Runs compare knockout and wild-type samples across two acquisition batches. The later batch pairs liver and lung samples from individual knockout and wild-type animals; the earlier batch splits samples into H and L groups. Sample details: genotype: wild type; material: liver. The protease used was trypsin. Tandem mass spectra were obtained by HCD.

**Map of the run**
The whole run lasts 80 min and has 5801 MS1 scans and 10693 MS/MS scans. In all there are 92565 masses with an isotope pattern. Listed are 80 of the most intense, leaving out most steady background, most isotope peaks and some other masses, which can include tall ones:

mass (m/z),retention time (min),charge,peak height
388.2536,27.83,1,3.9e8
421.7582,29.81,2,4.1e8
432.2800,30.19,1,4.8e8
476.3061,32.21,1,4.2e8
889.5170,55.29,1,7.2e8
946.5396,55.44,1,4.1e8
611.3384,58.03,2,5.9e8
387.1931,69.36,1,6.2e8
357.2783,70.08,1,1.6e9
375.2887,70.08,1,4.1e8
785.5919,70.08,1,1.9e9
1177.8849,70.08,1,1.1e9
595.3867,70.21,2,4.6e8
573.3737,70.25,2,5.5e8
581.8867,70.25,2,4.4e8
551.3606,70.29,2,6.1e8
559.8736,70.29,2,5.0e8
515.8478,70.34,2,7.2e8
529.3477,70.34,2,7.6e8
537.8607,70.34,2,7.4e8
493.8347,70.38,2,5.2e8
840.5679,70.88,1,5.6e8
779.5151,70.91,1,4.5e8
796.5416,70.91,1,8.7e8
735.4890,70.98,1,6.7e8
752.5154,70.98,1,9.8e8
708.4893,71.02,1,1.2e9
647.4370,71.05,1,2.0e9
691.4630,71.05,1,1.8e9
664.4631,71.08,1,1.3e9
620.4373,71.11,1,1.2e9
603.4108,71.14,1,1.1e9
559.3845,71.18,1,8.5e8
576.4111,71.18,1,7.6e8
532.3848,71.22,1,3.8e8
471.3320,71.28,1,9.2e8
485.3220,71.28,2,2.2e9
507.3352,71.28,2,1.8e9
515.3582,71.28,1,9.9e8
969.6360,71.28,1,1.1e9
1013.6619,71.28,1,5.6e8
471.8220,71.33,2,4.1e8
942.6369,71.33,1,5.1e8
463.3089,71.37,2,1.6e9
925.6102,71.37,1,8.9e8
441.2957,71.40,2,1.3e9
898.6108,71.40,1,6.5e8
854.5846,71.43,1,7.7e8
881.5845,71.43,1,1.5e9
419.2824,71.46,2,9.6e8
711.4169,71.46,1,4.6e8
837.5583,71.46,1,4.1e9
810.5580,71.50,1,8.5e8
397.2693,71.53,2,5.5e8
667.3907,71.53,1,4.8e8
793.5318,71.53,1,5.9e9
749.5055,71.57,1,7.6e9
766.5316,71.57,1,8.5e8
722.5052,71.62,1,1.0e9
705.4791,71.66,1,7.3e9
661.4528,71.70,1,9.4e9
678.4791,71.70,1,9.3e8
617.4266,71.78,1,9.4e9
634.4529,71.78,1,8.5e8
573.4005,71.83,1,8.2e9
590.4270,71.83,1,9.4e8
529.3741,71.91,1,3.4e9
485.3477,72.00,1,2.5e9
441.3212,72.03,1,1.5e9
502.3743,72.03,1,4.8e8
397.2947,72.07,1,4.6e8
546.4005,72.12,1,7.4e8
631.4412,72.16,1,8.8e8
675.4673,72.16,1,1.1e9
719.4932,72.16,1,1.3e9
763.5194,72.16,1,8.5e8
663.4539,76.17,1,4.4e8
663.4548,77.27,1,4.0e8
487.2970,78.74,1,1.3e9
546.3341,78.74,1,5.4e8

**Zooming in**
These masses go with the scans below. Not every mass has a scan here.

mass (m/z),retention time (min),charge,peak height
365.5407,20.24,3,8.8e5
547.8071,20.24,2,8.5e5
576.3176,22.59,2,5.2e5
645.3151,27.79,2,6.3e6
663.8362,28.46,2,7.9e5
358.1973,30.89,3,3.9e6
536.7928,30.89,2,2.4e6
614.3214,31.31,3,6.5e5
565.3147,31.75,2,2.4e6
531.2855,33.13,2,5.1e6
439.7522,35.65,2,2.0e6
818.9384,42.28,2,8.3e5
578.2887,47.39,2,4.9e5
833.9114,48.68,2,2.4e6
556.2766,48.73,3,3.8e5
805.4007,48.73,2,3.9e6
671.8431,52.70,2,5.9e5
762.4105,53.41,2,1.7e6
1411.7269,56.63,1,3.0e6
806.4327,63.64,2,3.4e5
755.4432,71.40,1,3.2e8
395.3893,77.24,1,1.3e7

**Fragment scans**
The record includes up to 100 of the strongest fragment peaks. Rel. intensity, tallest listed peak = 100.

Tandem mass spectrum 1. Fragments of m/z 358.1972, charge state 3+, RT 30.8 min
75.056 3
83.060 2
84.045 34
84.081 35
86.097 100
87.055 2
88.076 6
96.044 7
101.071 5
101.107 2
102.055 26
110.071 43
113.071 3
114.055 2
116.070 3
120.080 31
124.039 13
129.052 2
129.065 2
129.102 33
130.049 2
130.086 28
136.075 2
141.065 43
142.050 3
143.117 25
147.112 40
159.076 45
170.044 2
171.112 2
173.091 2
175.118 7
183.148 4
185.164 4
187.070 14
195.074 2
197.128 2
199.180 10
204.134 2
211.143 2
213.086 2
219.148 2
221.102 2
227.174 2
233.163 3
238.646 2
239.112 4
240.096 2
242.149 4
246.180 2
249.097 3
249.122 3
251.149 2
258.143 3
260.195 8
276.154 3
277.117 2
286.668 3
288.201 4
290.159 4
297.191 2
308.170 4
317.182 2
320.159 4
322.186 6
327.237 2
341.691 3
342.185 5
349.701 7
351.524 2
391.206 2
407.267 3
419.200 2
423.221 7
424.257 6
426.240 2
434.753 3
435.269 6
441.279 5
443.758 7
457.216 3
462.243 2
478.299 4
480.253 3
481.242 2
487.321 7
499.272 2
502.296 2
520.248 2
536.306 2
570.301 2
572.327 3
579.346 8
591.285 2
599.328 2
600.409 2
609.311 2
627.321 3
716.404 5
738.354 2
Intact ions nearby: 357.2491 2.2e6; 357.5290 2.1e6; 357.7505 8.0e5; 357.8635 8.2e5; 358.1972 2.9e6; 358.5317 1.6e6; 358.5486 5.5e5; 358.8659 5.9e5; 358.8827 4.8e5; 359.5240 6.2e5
Ions assigned: 84.045 = immonium E-18, 84.081 = immonium K-17, 86.097 = immonium L/I, 101.107 = immonium K, 102.055 = immonium E, 110.071 = immonium H, 120.080 = immonium F, 129.102 = y1-18, 130.086 = y1-17, 143.117 = internal GI-28, 147.112 = y1, 159.076 = a2, 171.112 = internal GI, 173.091 = internal TA, 187.070 = b2, 204.134 = y3^2+, 221.102 = internal HT-18, 239.112 = internal HT, 251.149 = internal IH, 260.195 = y2, 308.170 = internal GIH, 320.159 = internal TAF, 349.701 = y6-18^2+, 407.267 = y3, 434.753 = y8-18^2+, 443.758 = y8^2+, 457.216 = internal HTAF, 478.299 = y4, 499.272 = y9-18^2+, 579.346 = y5, 716.404 = y6
Candidate sequences:
1. GEGIHTAFLK - 0.99

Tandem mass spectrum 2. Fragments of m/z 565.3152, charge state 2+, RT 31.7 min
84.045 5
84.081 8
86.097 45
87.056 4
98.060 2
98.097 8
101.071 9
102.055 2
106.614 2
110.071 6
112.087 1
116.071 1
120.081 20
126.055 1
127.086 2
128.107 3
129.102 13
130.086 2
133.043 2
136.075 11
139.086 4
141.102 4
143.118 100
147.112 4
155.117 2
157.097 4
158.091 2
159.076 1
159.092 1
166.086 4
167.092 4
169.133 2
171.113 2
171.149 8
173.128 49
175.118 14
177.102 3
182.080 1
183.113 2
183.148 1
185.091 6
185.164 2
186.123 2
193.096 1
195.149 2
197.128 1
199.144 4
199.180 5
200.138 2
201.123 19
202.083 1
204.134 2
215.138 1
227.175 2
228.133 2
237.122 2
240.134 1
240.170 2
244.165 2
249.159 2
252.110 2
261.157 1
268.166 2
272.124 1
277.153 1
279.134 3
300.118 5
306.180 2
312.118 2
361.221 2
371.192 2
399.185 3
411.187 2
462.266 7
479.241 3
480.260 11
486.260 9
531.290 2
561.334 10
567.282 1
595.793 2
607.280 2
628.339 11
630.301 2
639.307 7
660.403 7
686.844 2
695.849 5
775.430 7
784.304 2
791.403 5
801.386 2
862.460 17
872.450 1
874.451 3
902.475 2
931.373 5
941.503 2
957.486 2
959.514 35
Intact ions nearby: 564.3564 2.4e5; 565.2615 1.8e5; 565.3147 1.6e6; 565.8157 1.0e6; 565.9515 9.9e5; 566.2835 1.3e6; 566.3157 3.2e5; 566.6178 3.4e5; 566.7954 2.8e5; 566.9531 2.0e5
Ions assigned: 86.097 = immonium L/I, 112.087 = immonium R-17, 143.118 = a1, 157.097 = internal PS-28, 158.091 = y1-17, 171.113 = b1, 171.149 = internal VV-28, 173.128 = internal VT-28, 175.118 = y1, 183.113 = internal VT-18, 185.091 = internal PS, 199.144 = internal VV, 201.123 = internal VT, 240.170 = a2, 268.166 = b2, 300.118 = internal PSD, 361.221 = y3, 399.185 = internal PSDV, 462.266 = y4, 480.260 = y9^2+, 561.334 = y5, 660.403 = y6, 775.430 = y7, 862.460 = y8, 941.503 = y9-18, 959.514 = y9
Candidate sequences:
1. [+57.0215]-LPSDVVTSVR - 0.90

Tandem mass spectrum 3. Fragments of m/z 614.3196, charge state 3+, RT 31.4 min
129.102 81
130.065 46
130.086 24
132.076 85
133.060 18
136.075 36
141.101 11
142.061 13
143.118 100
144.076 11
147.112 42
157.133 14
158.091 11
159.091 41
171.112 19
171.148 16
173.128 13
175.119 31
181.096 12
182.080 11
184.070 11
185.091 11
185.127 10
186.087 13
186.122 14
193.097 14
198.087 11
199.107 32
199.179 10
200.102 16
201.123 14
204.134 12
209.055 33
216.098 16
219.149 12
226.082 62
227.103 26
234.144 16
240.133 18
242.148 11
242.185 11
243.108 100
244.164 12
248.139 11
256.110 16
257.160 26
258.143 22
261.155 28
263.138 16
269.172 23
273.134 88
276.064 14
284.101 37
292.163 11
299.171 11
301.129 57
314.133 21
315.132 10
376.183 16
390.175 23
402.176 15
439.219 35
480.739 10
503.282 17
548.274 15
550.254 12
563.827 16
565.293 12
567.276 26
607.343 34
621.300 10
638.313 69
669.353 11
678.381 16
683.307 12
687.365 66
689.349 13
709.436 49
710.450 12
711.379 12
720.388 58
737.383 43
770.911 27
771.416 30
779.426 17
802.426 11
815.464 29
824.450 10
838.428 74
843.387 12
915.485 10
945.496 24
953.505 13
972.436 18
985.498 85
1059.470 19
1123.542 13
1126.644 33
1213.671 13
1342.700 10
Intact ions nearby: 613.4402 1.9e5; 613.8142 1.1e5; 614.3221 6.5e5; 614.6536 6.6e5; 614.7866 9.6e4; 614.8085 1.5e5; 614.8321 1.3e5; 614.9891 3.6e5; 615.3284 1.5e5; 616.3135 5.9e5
Ions assigned: 129.102 = y1-18, 130.086 = y1-17, 147.112 = y1, 159.091 = immonium W, 234.144 = y2, 273.134 = a2, 284.101 = b2-17, 301.129 = b2, 314.133 = internal PES, 402.176 = b3, 503.282 = y5, 563.827 = y11^2+, 607.343 = y12^2+, 669.353 = y7-18, 687.365 = y7, 711.379 = y14-18^2+, 720.388 = y14^2+, 770.911 = y15^2+, 771.416 = y15^2+ isotope, 815.464 = y8, 1126.644 = y11, 1213.671 = y12
Candidate sequences:
1. NWTPESPTIKPSPTASK - 0.99

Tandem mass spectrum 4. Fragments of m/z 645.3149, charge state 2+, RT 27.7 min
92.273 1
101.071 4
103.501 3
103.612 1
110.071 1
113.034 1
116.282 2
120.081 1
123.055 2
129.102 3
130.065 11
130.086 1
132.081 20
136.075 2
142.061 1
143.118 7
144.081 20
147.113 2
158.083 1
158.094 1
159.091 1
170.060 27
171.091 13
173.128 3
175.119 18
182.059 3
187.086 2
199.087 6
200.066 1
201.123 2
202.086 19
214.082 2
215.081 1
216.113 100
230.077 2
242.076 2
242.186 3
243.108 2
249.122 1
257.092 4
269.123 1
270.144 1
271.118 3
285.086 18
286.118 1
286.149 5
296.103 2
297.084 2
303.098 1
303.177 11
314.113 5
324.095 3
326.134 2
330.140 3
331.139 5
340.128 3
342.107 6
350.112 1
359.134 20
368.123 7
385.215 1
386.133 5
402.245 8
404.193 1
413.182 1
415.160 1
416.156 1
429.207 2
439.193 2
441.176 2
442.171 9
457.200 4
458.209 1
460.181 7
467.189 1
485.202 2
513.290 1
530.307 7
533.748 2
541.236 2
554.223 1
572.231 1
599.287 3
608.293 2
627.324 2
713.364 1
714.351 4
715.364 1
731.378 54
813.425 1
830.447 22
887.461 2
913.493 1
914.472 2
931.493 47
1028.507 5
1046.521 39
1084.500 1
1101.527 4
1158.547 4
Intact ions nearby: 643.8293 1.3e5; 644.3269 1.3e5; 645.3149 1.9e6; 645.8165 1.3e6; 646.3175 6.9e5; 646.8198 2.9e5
Ions assigned: 101.071 = immonium Q, 158.094 = y1-17, 159.091 = immonium W, 173.128 = internal TV-28, 175.119 = y1, 201.123 = internal TV, 216.113 = a1, 243.108 = internal NQ, 286.149 = y2-17, 303.177 = y2, 330.140 = internal SNQ, 331.139 = a2, 359.134 = b2, 385.215 = y3-17, 402.245 = y3, 429.207 = internal VSNQ, 442.171 = b3-18, 460.181 = b3, 530.307 = y4, 541.236 = b4-18, 627.324 = y5-17, 713.364 = y6-18, 714.351 = y6-17, 731.378 = y6, 813.425 = y7-17, 830.447 = y7, 914.472 = y8-17, 931.493 = y8, 1028.507 = y9-18, 1046.521 = y9
Candidate sequences:
1. [+57.0215]-WDTVSNQVQR - 0.85

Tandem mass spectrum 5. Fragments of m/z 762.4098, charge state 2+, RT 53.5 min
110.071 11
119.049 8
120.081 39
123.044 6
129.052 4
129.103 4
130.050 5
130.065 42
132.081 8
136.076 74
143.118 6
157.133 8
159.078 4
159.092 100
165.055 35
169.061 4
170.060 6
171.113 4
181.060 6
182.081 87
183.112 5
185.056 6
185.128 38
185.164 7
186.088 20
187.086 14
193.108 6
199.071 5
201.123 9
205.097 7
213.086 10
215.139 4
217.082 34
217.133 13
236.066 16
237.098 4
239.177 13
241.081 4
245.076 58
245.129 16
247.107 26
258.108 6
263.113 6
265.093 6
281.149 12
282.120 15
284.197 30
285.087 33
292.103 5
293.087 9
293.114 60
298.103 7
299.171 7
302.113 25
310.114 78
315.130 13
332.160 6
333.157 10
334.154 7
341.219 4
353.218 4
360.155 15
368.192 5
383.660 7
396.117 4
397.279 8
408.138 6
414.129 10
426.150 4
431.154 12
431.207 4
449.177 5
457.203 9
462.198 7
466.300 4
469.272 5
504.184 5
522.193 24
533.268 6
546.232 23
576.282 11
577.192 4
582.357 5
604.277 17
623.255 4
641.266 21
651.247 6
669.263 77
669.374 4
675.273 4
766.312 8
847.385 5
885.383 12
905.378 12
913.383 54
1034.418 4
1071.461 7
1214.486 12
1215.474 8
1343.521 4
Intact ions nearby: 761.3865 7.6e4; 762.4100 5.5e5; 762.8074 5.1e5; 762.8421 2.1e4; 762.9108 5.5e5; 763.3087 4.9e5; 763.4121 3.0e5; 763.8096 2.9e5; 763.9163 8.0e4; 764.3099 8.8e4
Ions assigned: 120.081 = immonium F, 136.076 = immonium Y, 157.133 = a2, 182.081 = y1, 185.128 = b2, 281.149 = y2, 284.197 = b3, 397.279 = b4, 582.357 = b6
Candidate sequences:
1. IAVIGQSLFGQEVY - 0.55

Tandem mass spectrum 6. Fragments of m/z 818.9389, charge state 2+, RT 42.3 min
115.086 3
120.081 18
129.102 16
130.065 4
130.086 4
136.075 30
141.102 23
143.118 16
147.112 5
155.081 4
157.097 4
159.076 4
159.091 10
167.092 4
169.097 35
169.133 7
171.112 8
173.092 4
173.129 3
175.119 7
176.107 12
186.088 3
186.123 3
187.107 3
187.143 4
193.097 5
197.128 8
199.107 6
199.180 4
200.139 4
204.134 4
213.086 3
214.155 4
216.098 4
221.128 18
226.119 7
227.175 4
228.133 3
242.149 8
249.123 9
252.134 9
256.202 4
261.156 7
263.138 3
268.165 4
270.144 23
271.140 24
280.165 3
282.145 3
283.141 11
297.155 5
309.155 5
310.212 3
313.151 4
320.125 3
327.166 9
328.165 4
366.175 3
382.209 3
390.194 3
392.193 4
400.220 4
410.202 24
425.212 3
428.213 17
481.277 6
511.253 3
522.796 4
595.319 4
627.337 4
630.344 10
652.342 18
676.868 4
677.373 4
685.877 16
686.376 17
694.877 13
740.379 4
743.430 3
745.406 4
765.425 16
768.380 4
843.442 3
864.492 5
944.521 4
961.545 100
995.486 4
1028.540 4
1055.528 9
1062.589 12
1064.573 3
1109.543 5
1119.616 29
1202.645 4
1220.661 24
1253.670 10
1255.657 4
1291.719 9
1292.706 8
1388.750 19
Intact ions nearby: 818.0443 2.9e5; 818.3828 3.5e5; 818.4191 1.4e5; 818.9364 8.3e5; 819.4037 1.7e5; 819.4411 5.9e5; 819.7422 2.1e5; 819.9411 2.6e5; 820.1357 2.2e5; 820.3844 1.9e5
Ions assigned: 120.081 = immonium F, 136.075 = immonium Y, 141.102 = internal PA-28, 143.118 = internal LG-28, 155.081 = internal AT-18, 159.076 = internal TG, 169.097 = internal PA, 169.133 = internal PV-28, 171.112 = internal LG, 173.092 = internal AT, 175.119 = y1, 197.128 = internal PV, 199.107 = internal TP, 221.128 = a2, 228.133 = internal LGG, 249.123 = b2, 252.134 = internal TPA-18, 270.144 = internal TPA, 310.212 = internal PVL, 327.166 = internal PATG, 328.165 = b3-18, 425.212 = y3, 428.213 = internal PATGT, 481.277 = y9^2+, 522.796 = y10-18^2+, 595.319 = y5, 652.342 = y6, 685.877 = y14-18^2+, 686.376 = y14-18^2+ isotope, 694.877 = y14^2+, 745.406 = y15^2+, 765.425 = y7, 864.492 = y8, 944.521 = y9-17, 961.545 = y9, 1062.589 = y10, 1119.616 = y11, 1202.645 = y12-18, 1220.661 = y12, 1388.750 = y14
Candidate sequences:
1. FTPATGTPVLGGLSYR - 0.99

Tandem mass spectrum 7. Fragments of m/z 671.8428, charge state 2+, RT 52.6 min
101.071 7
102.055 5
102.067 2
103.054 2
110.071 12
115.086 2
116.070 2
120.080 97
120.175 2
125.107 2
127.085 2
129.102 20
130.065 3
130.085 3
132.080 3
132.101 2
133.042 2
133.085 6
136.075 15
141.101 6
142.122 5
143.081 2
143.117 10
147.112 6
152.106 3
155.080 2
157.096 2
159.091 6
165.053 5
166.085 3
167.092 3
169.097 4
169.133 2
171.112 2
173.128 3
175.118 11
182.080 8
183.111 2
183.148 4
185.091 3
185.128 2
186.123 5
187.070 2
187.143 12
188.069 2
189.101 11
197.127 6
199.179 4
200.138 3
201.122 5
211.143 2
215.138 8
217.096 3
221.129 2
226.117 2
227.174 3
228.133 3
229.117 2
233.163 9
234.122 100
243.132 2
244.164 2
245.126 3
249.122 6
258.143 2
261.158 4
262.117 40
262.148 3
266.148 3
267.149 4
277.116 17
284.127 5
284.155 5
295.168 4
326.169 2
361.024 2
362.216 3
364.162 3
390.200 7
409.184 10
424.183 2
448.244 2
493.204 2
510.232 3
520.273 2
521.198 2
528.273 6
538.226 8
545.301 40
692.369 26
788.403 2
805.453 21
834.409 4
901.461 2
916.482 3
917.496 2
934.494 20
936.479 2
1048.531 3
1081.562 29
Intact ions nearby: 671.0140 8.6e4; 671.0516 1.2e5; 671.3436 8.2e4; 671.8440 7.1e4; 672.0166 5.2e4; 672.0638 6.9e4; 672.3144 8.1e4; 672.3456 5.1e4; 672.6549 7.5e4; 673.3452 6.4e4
Ions assigned: 102.055 = immonium E, 120.080 = immonium F, 157.096 = internal PS-28, 175.118 = y1, 185.091 = internal PS, 215.138 = internal EL-28, 233.163 = internal LF-28, 234.122 = a2, 243.132 = internal EL, 245.126 = y2-17, 249.122 = internal FE-28, 261.158 = internal LF, 262.117 = b2, 262.148 = y2, 277.116 = internal FE, 390.200 = internal FEL, 409.184 = b3, 424.183 = internal FFE, 448.244 = y4, 510.232 = a4, 528.273 = y5-17, 538.226 = b4, 545.301 = y5, 692.369 = y6, 805.453 = y7, 916.482 = y8-18, 934.494 = y8, 1081.562 = y9
Candidate sequences:
1. [+57.0215]-GFFELFPSVSR - 0.65

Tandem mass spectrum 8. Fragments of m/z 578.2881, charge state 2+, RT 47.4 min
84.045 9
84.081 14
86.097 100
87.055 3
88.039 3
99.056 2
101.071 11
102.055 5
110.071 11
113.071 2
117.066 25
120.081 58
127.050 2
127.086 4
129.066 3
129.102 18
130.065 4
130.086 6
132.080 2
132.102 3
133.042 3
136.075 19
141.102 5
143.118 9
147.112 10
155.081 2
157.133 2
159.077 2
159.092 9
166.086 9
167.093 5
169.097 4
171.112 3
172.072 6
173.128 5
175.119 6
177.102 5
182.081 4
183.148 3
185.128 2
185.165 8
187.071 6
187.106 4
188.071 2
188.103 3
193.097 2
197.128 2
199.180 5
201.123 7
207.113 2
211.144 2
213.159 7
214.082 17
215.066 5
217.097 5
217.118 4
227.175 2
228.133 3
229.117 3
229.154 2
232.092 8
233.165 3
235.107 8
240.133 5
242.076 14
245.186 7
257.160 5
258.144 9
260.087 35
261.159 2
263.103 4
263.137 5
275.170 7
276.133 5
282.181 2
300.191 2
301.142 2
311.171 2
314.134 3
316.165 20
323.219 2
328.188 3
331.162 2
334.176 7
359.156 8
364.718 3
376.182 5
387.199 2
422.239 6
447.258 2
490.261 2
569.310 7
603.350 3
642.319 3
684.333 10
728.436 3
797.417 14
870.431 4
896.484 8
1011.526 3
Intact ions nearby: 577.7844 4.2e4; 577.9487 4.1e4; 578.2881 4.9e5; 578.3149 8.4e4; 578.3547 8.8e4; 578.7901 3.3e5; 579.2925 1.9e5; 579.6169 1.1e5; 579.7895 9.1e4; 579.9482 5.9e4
Ions assigned: 84.045 = immonium Q-17, 84.081 = immonium K-17, 86.097 = immonium L/I, 88.039 = immonium D, 101.071 = immonium Q, 117.066 = a1, 120.081 = immonium F, 129.102 = y1-18, 130.086 = y1-17, 147.112 = y1, 185.165 = internal VL-28, 201.123 = internal LD-28, 213.159 = internal VL, 229.117 = internal LD, 232.092 = a2, 235.107 = internal DF-28, 242.076 = b2-18, 257.160 = y2-18, 258.144 = y2-17, 260.087 = b2, 263.103 = internal DF, 275.170 = y2, 276.133 = internal FQ, 328.188 = internal DVL, 331.162 = a3, 359.156 = b3, 376.182 = internal LDF, 422.239 = y3, 569.310 = y4, 684.333 = y5, 797.417 = y6, 896.484 = y7
Candidate sequences:
1. [+57.0215]-SDVLDFFQK - 0.70

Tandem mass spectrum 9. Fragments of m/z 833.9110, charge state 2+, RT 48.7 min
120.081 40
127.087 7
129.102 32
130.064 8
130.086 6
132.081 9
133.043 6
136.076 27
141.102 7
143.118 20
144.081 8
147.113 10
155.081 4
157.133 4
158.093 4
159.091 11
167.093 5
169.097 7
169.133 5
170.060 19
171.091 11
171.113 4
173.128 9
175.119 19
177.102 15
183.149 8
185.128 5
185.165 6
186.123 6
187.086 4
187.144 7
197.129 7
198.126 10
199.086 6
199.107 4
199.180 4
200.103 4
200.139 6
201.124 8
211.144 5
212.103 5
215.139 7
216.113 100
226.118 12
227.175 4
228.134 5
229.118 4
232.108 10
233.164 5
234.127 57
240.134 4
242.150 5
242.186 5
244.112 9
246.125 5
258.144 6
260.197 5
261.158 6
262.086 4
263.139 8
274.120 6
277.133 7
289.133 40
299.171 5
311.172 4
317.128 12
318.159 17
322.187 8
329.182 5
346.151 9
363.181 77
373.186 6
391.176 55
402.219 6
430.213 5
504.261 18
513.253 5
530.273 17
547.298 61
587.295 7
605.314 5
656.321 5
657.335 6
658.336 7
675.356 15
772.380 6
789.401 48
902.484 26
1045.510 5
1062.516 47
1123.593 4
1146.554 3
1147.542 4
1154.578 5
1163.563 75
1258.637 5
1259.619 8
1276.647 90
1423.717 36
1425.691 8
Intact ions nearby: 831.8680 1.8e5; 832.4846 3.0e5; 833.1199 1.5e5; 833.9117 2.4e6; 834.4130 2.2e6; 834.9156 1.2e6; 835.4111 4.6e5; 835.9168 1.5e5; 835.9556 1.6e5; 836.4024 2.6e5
Ions assigned: 120.081 = immonium F, 133.043 = immonium C(cam), 158.093 = y1-17, 159.091 = immonium W, 175.119 = y1, 187.144 = internal LT-28, 197.129 = internal LT-18, 200.139 = internal IN-28, 215.139 = internal LT, 216.113 = a1, 226.118 = internal QP, 228.134 = internal IN, 233.164 = internal FL-28, 246.125 = internal C[+57.0215]I-28, 261.158 = internal FL, 262.086 = internal TC[+57.0215], 274.120 = internal C[+57.0215]I, 322.187 = y2, 363.181 = a2, 373.186 = internal PQF, 391.176 = b2, 504.261 = b3, 530.273 = y4-17, 547.298 = y4, 587.295 = b4-18, 605.314 = b4, 658.336 = y5-17, 675.356 = y5, 772.380 = y6-17, 789.401 = y6, 902.484 = y7, 1062.516 = y8, 1163.563 = y9, 1258.637 = y10-18, 1259.619 = y10-17, 1276.647 = y10, 1423.717 = y11
Candidate sequences:
1. [+57.0215]-WFLTC[+57.0215]INQPQFR - 0.85

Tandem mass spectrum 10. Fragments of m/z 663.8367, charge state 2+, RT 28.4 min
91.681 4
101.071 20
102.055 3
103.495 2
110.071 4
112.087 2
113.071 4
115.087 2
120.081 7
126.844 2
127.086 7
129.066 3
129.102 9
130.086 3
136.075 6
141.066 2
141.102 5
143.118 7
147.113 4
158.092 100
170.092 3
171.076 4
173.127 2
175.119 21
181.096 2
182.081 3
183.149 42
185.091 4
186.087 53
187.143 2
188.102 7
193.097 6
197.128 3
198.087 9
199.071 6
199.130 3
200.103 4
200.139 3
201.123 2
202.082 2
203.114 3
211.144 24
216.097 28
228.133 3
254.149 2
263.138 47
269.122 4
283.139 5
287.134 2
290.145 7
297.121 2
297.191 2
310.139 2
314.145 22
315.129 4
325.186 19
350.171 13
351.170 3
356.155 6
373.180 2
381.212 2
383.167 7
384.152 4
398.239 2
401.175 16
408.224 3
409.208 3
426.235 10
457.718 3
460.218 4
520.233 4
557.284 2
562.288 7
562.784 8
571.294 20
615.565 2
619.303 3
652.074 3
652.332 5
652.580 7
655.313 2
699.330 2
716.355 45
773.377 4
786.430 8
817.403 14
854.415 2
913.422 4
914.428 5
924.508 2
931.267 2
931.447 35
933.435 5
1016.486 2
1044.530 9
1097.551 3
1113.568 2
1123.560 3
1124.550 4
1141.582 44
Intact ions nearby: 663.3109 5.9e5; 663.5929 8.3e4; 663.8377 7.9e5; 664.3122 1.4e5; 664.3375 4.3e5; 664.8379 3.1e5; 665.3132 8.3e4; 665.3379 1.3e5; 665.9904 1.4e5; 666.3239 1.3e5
Ions assigned: 102.055 = immonium E, 112.087 = immonium R-17, 158.092 = a2, 173.127 = internal VT-28, 175.119 = y1, 183.149 = internal PL-28, 186.087 = b2, 188.102 = internal NT-28, 197.128 = internal PV, 198.087 = internal NT-18, 200.139 = internal LN-28, 201.123 = internal VT, 211.144 = internal PL, 216.097 = internal NT, 228.133 = internal LN, 283.139 = b3, 290.145 = y2, 325.186 = internal PLN, 350.171 = y6-17^2+, 401.175 = y3-18, 409.208 = y7^2+, 426.235 = internal PLNT, 457.718 = y8-17^2+, 520.233 = y4, 562.288 = y10-18^2+, 562.784 = y10-17^2+, 571.294 = y10^2+, 619.303 = y5, 699.330 = y6-17, 716.355 = y6, 817.403 = y7, 931.447 = y8, 1044.530 = y9, 1124.550 = y10-17, 1141.582 = y10
Candidate sequences:
1. [+57.0215]-GAPLNTPVTEDR - 0.70

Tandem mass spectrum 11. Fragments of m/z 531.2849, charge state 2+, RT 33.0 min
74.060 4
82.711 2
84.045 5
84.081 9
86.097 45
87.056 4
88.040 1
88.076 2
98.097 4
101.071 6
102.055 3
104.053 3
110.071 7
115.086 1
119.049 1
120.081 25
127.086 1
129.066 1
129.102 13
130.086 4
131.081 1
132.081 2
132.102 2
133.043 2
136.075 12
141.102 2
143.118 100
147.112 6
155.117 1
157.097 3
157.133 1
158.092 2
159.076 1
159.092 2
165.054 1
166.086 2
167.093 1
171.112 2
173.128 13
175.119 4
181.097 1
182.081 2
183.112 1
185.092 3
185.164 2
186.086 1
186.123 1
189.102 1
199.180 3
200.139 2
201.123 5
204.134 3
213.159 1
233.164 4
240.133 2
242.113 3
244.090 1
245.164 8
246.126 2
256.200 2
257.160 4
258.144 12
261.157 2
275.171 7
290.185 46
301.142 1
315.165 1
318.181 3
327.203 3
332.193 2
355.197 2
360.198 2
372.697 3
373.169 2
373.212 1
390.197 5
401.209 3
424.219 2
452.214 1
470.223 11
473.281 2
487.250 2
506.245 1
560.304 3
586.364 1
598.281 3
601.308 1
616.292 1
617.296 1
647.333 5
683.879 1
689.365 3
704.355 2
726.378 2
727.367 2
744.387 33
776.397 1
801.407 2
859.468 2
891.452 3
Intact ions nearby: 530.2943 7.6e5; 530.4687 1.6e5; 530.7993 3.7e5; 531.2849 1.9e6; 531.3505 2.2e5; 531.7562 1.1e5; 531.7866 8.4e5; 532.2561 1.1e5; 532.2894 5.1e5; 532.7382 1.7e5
Ions assigned: -
Candidate sequences: unassigned

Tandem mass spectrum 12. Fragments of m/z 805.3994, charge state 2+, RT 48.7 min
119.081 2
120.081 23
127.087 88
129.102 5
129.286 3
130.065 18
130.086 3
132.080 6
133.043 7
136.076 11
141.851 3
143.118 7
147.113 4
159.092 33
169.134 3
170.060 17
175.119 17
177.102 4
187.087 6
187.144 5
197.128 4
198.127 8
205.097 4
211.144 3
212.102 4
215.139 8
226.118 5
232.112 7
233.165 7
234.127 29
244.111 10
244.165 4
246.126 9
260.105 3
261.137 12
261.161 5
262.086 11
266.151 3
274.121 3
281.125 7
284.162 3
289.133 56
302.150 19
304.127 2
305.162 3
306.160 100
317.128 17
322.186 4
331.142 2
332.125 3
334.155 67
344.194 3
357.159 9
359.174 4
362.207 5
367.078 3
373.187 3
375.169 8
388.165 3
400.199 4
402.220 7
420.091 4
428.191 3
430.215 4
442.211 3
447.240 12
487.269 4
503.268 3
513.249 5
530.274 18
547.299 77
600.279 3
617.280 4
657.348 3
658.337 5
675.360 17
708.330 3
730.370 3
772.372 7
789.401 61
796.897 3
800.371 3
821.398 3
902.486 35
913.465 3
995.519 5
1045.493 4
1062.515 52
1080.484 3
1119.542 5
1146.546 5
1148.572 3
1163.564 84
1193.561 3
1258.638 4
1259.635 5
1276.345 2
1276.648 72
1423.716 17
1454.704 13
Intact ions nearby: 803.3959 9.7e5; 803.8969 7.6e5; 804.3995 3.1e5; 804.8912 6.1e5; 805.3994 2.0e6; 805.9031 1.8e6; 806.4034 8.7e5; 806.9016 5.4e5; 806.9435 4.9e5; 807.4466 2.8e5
Against scan 9, the neutral mass is about 57.02 Da lighter. Shared peaks include scan 9's y4, y5, y6, y7, y8, y9, y10 and y11. Moved by the same mass: scan 9's b2 to 334.155, b3 to 447.240.
Ions assigned: 120.081 = immonium F, 133.043 = immonium C(cam), 159.092 = immonium W, 175.119 = y1, 187.144 = internal LT-28, 197.128 = internal LT-18, 215.139 = internal LT, 226.118 = internal QP, 233.165 = internal FL-28, 246.126 = internal C[+57.0215]I-28, 261.161 = internal FL, 262.086 = internal TC[+57.0215], 274.121 = internal C[+57.0215]I, 305.162 = y2-17, 306.160 = a2, 322.186 = y2, 334.155 = b2, 344.194 = internal FLT-18, 357.159 = internal LTC[+57.0215]-18, 362.207 = internal FLT, 373.187 = internal PQF, 375.169 = internal LTC[+57.0215], 388.165 = internal C[+57.0215]IN, 447.240 = b3, 530.274 = b4-18, 547.299 = y4, 658.337 = y5-17, 675.360 = y5, 772.372 = y6-17, 789.401 = y6, 821.398 = b6, 902.486 = y7, 1045.493 = b8-18, 1062.515 = y8, 1146.546 = y9-17, 1163.564 = y9, 1258.638 = y10-18, 1259.635 = y10-18 isotope, 1276.648 = y10, 1423.716 = y11
Candidate sequences:
1. WFLTC[+57.0215]INQPQFR - 0.99

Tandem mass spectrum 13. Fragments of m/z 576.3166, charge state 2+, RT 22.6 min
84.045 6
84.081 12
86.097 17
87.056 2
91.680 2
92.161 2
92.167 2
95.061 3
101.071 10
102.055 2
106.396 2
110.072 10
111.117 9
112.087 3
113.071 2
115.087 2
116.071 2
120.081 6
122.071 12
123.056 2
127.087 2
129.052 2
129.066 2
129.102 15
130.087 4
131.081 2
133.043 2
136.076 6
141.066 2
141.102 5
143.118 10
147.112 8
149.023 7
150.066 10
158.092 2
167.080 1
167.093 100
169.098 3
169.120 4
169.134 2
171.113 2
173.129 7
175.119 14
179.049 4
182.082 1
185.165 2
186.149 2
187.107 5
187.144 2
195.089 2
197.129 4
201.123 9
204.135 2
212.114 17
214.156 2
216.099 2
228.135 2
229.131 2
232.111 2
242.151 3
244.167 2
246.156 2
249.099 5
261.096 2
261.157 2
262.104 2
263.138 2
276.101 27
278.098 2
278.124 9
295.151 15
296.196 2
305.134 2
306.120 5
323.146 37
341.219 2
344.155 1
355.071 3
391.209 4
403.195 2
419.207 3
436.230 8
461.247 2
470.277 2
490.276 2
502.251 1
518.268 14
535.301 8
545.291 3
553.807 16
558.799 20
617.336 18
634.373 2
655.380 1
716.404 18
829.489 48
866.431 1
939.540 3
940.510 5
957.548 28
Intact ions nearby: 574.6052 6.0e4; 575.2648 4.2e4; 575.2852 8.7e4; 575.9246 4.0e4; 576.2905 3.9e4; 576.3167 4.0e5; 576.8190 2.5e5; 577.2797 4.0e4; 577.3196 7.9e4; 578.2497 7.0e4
Ions assigned: 84.045 = immonium Q-17, 86.097 = immonium L/I, 101.071 = immonium Q, 110.072 = immonium H, 112.087 = immonium R-17, 158.092 = y1-17, 167.093 = a1, 175.119 = y1, 195.089 = b1, 214.156 = internal QL-28, 216.099 = internal SQ, 229.131 = y2-17, 242.151 = internal QL, 246.156 = y2, 295.151 = a2, 305.134 = b2-18, 306.120 = b2-17, 323.146 = b2, 341.219 = internal QLV, 344.155 = internal GSQA, 419.207 = b3-17, 436.230 = b3, 461.247 = y4, 470.277 = y9-18^2+, 518.268 = y5, 535.301 = b4, 617.336 = y6, 634.373 = b5, 716.404 = y7, 829.489 = y8, 939.540 = y9-18, 957.548 = y9
Candidate sequences:
1. [+57.0215]-HQLVVGSQAR - 0.65
2. H[+57.0215]QLVVGSQAR - 0.25
Same sequence; the site is what is uncertain.

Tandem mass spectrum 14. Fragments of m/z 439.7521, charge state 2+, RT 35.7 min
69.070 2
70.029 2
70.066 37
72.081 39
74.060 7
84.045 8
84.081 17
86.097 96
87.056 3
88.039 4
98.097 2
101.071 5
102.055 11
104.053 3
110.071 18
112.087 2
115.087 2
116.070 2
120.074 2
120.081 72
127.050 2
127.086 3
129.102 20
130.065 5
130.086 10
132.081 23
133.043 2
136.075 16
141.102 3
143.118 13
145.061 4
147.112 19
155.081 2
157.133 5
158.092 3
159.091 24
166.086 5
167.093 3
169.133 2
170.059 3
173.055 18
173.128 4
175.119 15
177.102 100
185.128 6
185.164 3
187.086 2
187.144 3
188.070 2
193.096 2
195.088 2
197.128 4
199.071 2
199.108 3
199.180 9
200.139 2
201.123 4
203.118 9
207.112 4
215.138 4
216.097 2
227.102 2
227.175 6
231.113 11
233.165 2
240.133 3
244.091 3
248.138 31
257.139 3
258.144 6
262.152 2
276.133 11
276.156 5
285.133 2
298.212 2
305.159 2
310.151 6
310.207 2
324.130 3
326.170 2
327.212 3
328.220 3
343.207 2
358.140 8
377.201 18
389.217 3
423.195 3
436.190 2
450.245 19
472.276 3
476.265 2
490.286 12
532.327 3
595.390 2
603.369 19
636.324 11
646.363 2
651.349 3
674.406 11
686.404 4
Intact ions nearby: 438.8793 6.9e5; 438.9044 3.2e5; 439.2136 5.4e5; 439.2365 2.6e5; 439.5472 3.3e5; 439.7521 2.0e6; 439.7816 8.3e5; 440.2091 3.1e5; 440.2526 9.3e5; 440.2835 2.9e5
Ions assigned: 74.060 = immonium T, 84.045 = immonium E-18, 84.081 = immonium K-17, 86.097 = immonium L/I, 102.055 = immonium E, 120.081 = immonium F, 129.102 = y1-18, 130.086 = y1-17, 147.112 = y1, 157.133 = internal AI-28, 177.102 = a1, 185.128 = internal AI, 187.144 = internal LT-28, 197.128 = internal LT-18, 199.180 = internal IL-28, 215.138 = internal LT, 227.175 = internal IL, 248.138 = a2, 258.144 = y2-18, 276.133 = b2, 276.156 = y2, 298.212 = internal AIL, 328.220 = internal ILT, 377.201 = y3, 389.217 = b3, 472.276 = y4-18, 490.286 = y4, 603.369 = y5, 674.406 = y6
Candidate sequences:
1. [+57.0215]-FAILTEK - 0.85

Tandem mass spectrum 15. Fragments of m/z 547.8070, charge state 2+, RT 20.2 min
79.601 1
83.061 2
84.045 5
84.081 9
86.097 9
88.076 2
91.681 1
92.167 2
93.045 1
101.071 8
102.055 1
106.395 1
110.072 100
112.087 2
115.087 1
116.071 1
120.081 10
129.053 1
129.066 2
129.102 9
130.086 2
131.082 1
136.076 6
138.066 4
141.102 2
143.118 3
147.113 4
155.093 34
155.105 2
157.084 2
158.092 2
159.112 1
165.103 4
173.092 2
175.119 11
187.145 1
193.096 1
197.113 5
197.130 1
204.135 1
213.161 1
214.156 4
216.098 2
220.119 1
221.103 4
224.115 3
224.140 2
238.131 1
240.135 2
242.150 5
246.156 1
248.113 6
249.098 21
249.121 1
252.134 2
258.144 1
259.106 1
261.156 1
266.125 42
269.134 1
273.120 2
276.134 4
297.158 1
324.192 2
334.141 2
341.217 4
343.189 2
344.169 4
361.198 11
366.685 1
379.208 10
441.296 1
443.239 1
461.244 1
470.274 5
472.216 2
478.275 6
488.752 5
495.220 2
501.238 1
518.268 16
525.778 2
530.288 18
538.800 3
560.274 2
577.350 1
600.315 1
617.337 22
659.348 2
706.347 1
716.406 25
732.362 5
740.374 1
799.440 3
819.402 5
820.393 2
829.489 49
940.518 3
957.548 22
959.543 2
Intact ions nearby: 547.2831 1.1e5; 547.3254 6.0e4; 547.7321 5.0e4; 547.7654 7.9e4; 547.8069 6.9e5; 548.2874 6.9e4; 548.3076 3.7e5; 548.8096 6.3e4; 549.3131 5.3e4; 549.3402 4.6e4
Ions assigned: 84.045 = immonium Q-17, 86.097 = immonium L/I, 101.071 = immonium Q, 110.072 = immonium H, 112.087 = immonium R-17, 158.092 = y1-17, 175.119 = y1, 213.161 = internal LV, 214.156 = internal QL-28, 216.098 = internal SQ, 238.131 = a2, 242.150 = internal QL, 246.156 = y2, 248.113 = b2-18, 249.098 = b2-17, 266.125 = b2, 273.120 = internal GSQ, 341.217 = internal QLV, 379.208 = b3, 443.239 = y4-18, 461.244 = y4, 470.274 = y9-18^2+, 478.275 = b4, 501.238 = y5-17, 518.268 = y5, 538.800 = p-18^2+, 577.350 = b5, 600.315 = y6-17, 617.337 = y6, 716.406 = y7, 829.489 = y8, 940.518 = y9-17, 957.548 = y9
Candidate sequences:
1. HQLVVGSQAR - 0.99

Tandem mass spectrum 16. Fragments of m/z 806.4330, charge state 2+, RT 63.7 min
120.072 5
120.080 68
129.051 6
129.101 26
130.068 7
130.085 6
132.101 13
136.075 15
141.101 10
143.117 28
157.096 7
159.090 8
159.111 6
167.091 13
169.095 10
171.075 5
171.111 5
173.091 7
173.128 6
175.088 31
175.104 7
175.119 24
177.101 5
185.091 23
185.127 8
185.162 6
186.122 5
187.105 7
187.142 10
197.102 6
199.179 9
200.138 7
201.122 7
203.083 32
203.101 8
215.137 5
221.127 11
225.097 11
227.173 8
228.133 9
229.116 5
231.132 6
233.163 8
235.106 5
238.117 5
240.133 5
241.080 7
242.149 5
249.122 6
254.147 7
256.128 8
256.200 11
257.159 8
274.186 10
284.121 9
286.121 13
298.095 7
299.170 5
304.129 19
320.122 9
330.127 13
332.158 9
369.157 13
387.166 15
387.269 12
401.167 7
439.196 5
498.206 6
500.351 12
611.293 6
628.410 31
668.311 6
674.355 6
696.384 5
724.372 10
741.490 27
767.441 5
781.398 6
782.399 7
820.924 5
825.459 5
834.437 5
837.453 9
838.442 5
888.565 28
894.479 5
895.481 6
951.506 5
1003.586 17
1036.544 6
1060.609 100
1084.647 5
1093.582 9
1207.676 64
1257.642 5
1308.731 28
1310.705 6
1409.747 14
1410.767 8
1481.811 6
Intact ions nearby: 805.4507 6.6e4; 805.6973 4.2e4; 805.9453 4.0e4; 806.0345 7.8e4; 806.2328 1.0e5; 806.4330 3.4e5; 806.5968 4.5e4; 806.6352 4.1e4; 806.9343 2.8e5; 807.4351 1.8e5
Ions assigned: 120.080 = immonium F, 173.091 = internal AT, 175.088 = a2, 175.119 = y1, 185.091 = internal TT-18, 199.179 = internal LL-28, 203.083 = b2, 203.101 = internal TT, 221.127 = internal TF-28, 227.173 = internal LL, 242.149 = internal IQ, 249.122 = internal TF, 257.159 = y2-17, 274.186 = y2, 286.121 = b3-18, 304.129 = b3, 320.122 = internal FGD, 387.166 = b4-18, 387.269 = y3, 500.351 = y4, 628.410 = y5, 696.384 = y12-18^2+, 741.490 = y6, 888.565 = y7, 1003.586 = y8, 1060.609 = y9, 1207.676 = y10, 1308.731 = y11
Candidate sequences:
1. MATTFGDFIQLLVR - 0.99

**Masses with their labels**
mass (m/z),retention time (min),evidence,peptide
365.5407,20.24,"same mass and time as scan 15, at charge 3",HQLVVGSQAR
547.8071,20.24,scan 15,HQLVVGSQAR
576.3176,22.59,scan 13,[+57.0215]-HQLVVGSQAR (site uncertain)
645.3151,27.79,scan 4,[+57.0215]-WDTVSNQVQR
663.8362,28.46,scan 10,[+57.0215]-GAPLNTPVTEDR (uncertain)
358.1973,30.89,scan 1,GEGIHTAFLK
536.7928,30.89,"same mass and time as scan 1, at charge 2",GEGIHTAFLK
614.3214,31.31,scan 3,NWTPESPTIKPSPTASK
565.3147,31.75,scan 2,[+57.0215]-LPSDVVTSVR
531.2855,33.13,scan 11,unlabelled
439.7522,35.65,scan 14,[+57.0215]-FAILTEK
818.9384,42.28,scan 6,FTPATGTPVLGGLSYR
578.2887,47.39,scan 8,[+57.0215]-SDVLDFFQK (uncertain)
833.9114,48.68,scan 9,[+57.0215]-WFLTC[+57.0215]INQPQFR
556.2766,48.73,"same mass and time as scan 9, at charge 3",[+57.0215]-WFLTC[+57.0215]INQPQFR
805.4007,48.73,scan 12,WFLTC[+57.0215]INQPQFR
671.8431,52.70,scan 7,[+57.0215]-GFFELFPSVSR (uncertain)
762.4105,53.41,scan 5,IAVIGQSLFGQEVY (uncertain)
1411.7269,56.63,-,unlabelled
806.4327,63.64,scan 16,MATTFGDFIQLLVR
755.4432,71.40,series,"likely a PEG-type polymer or detergent, in a series with steps of C2H4O"
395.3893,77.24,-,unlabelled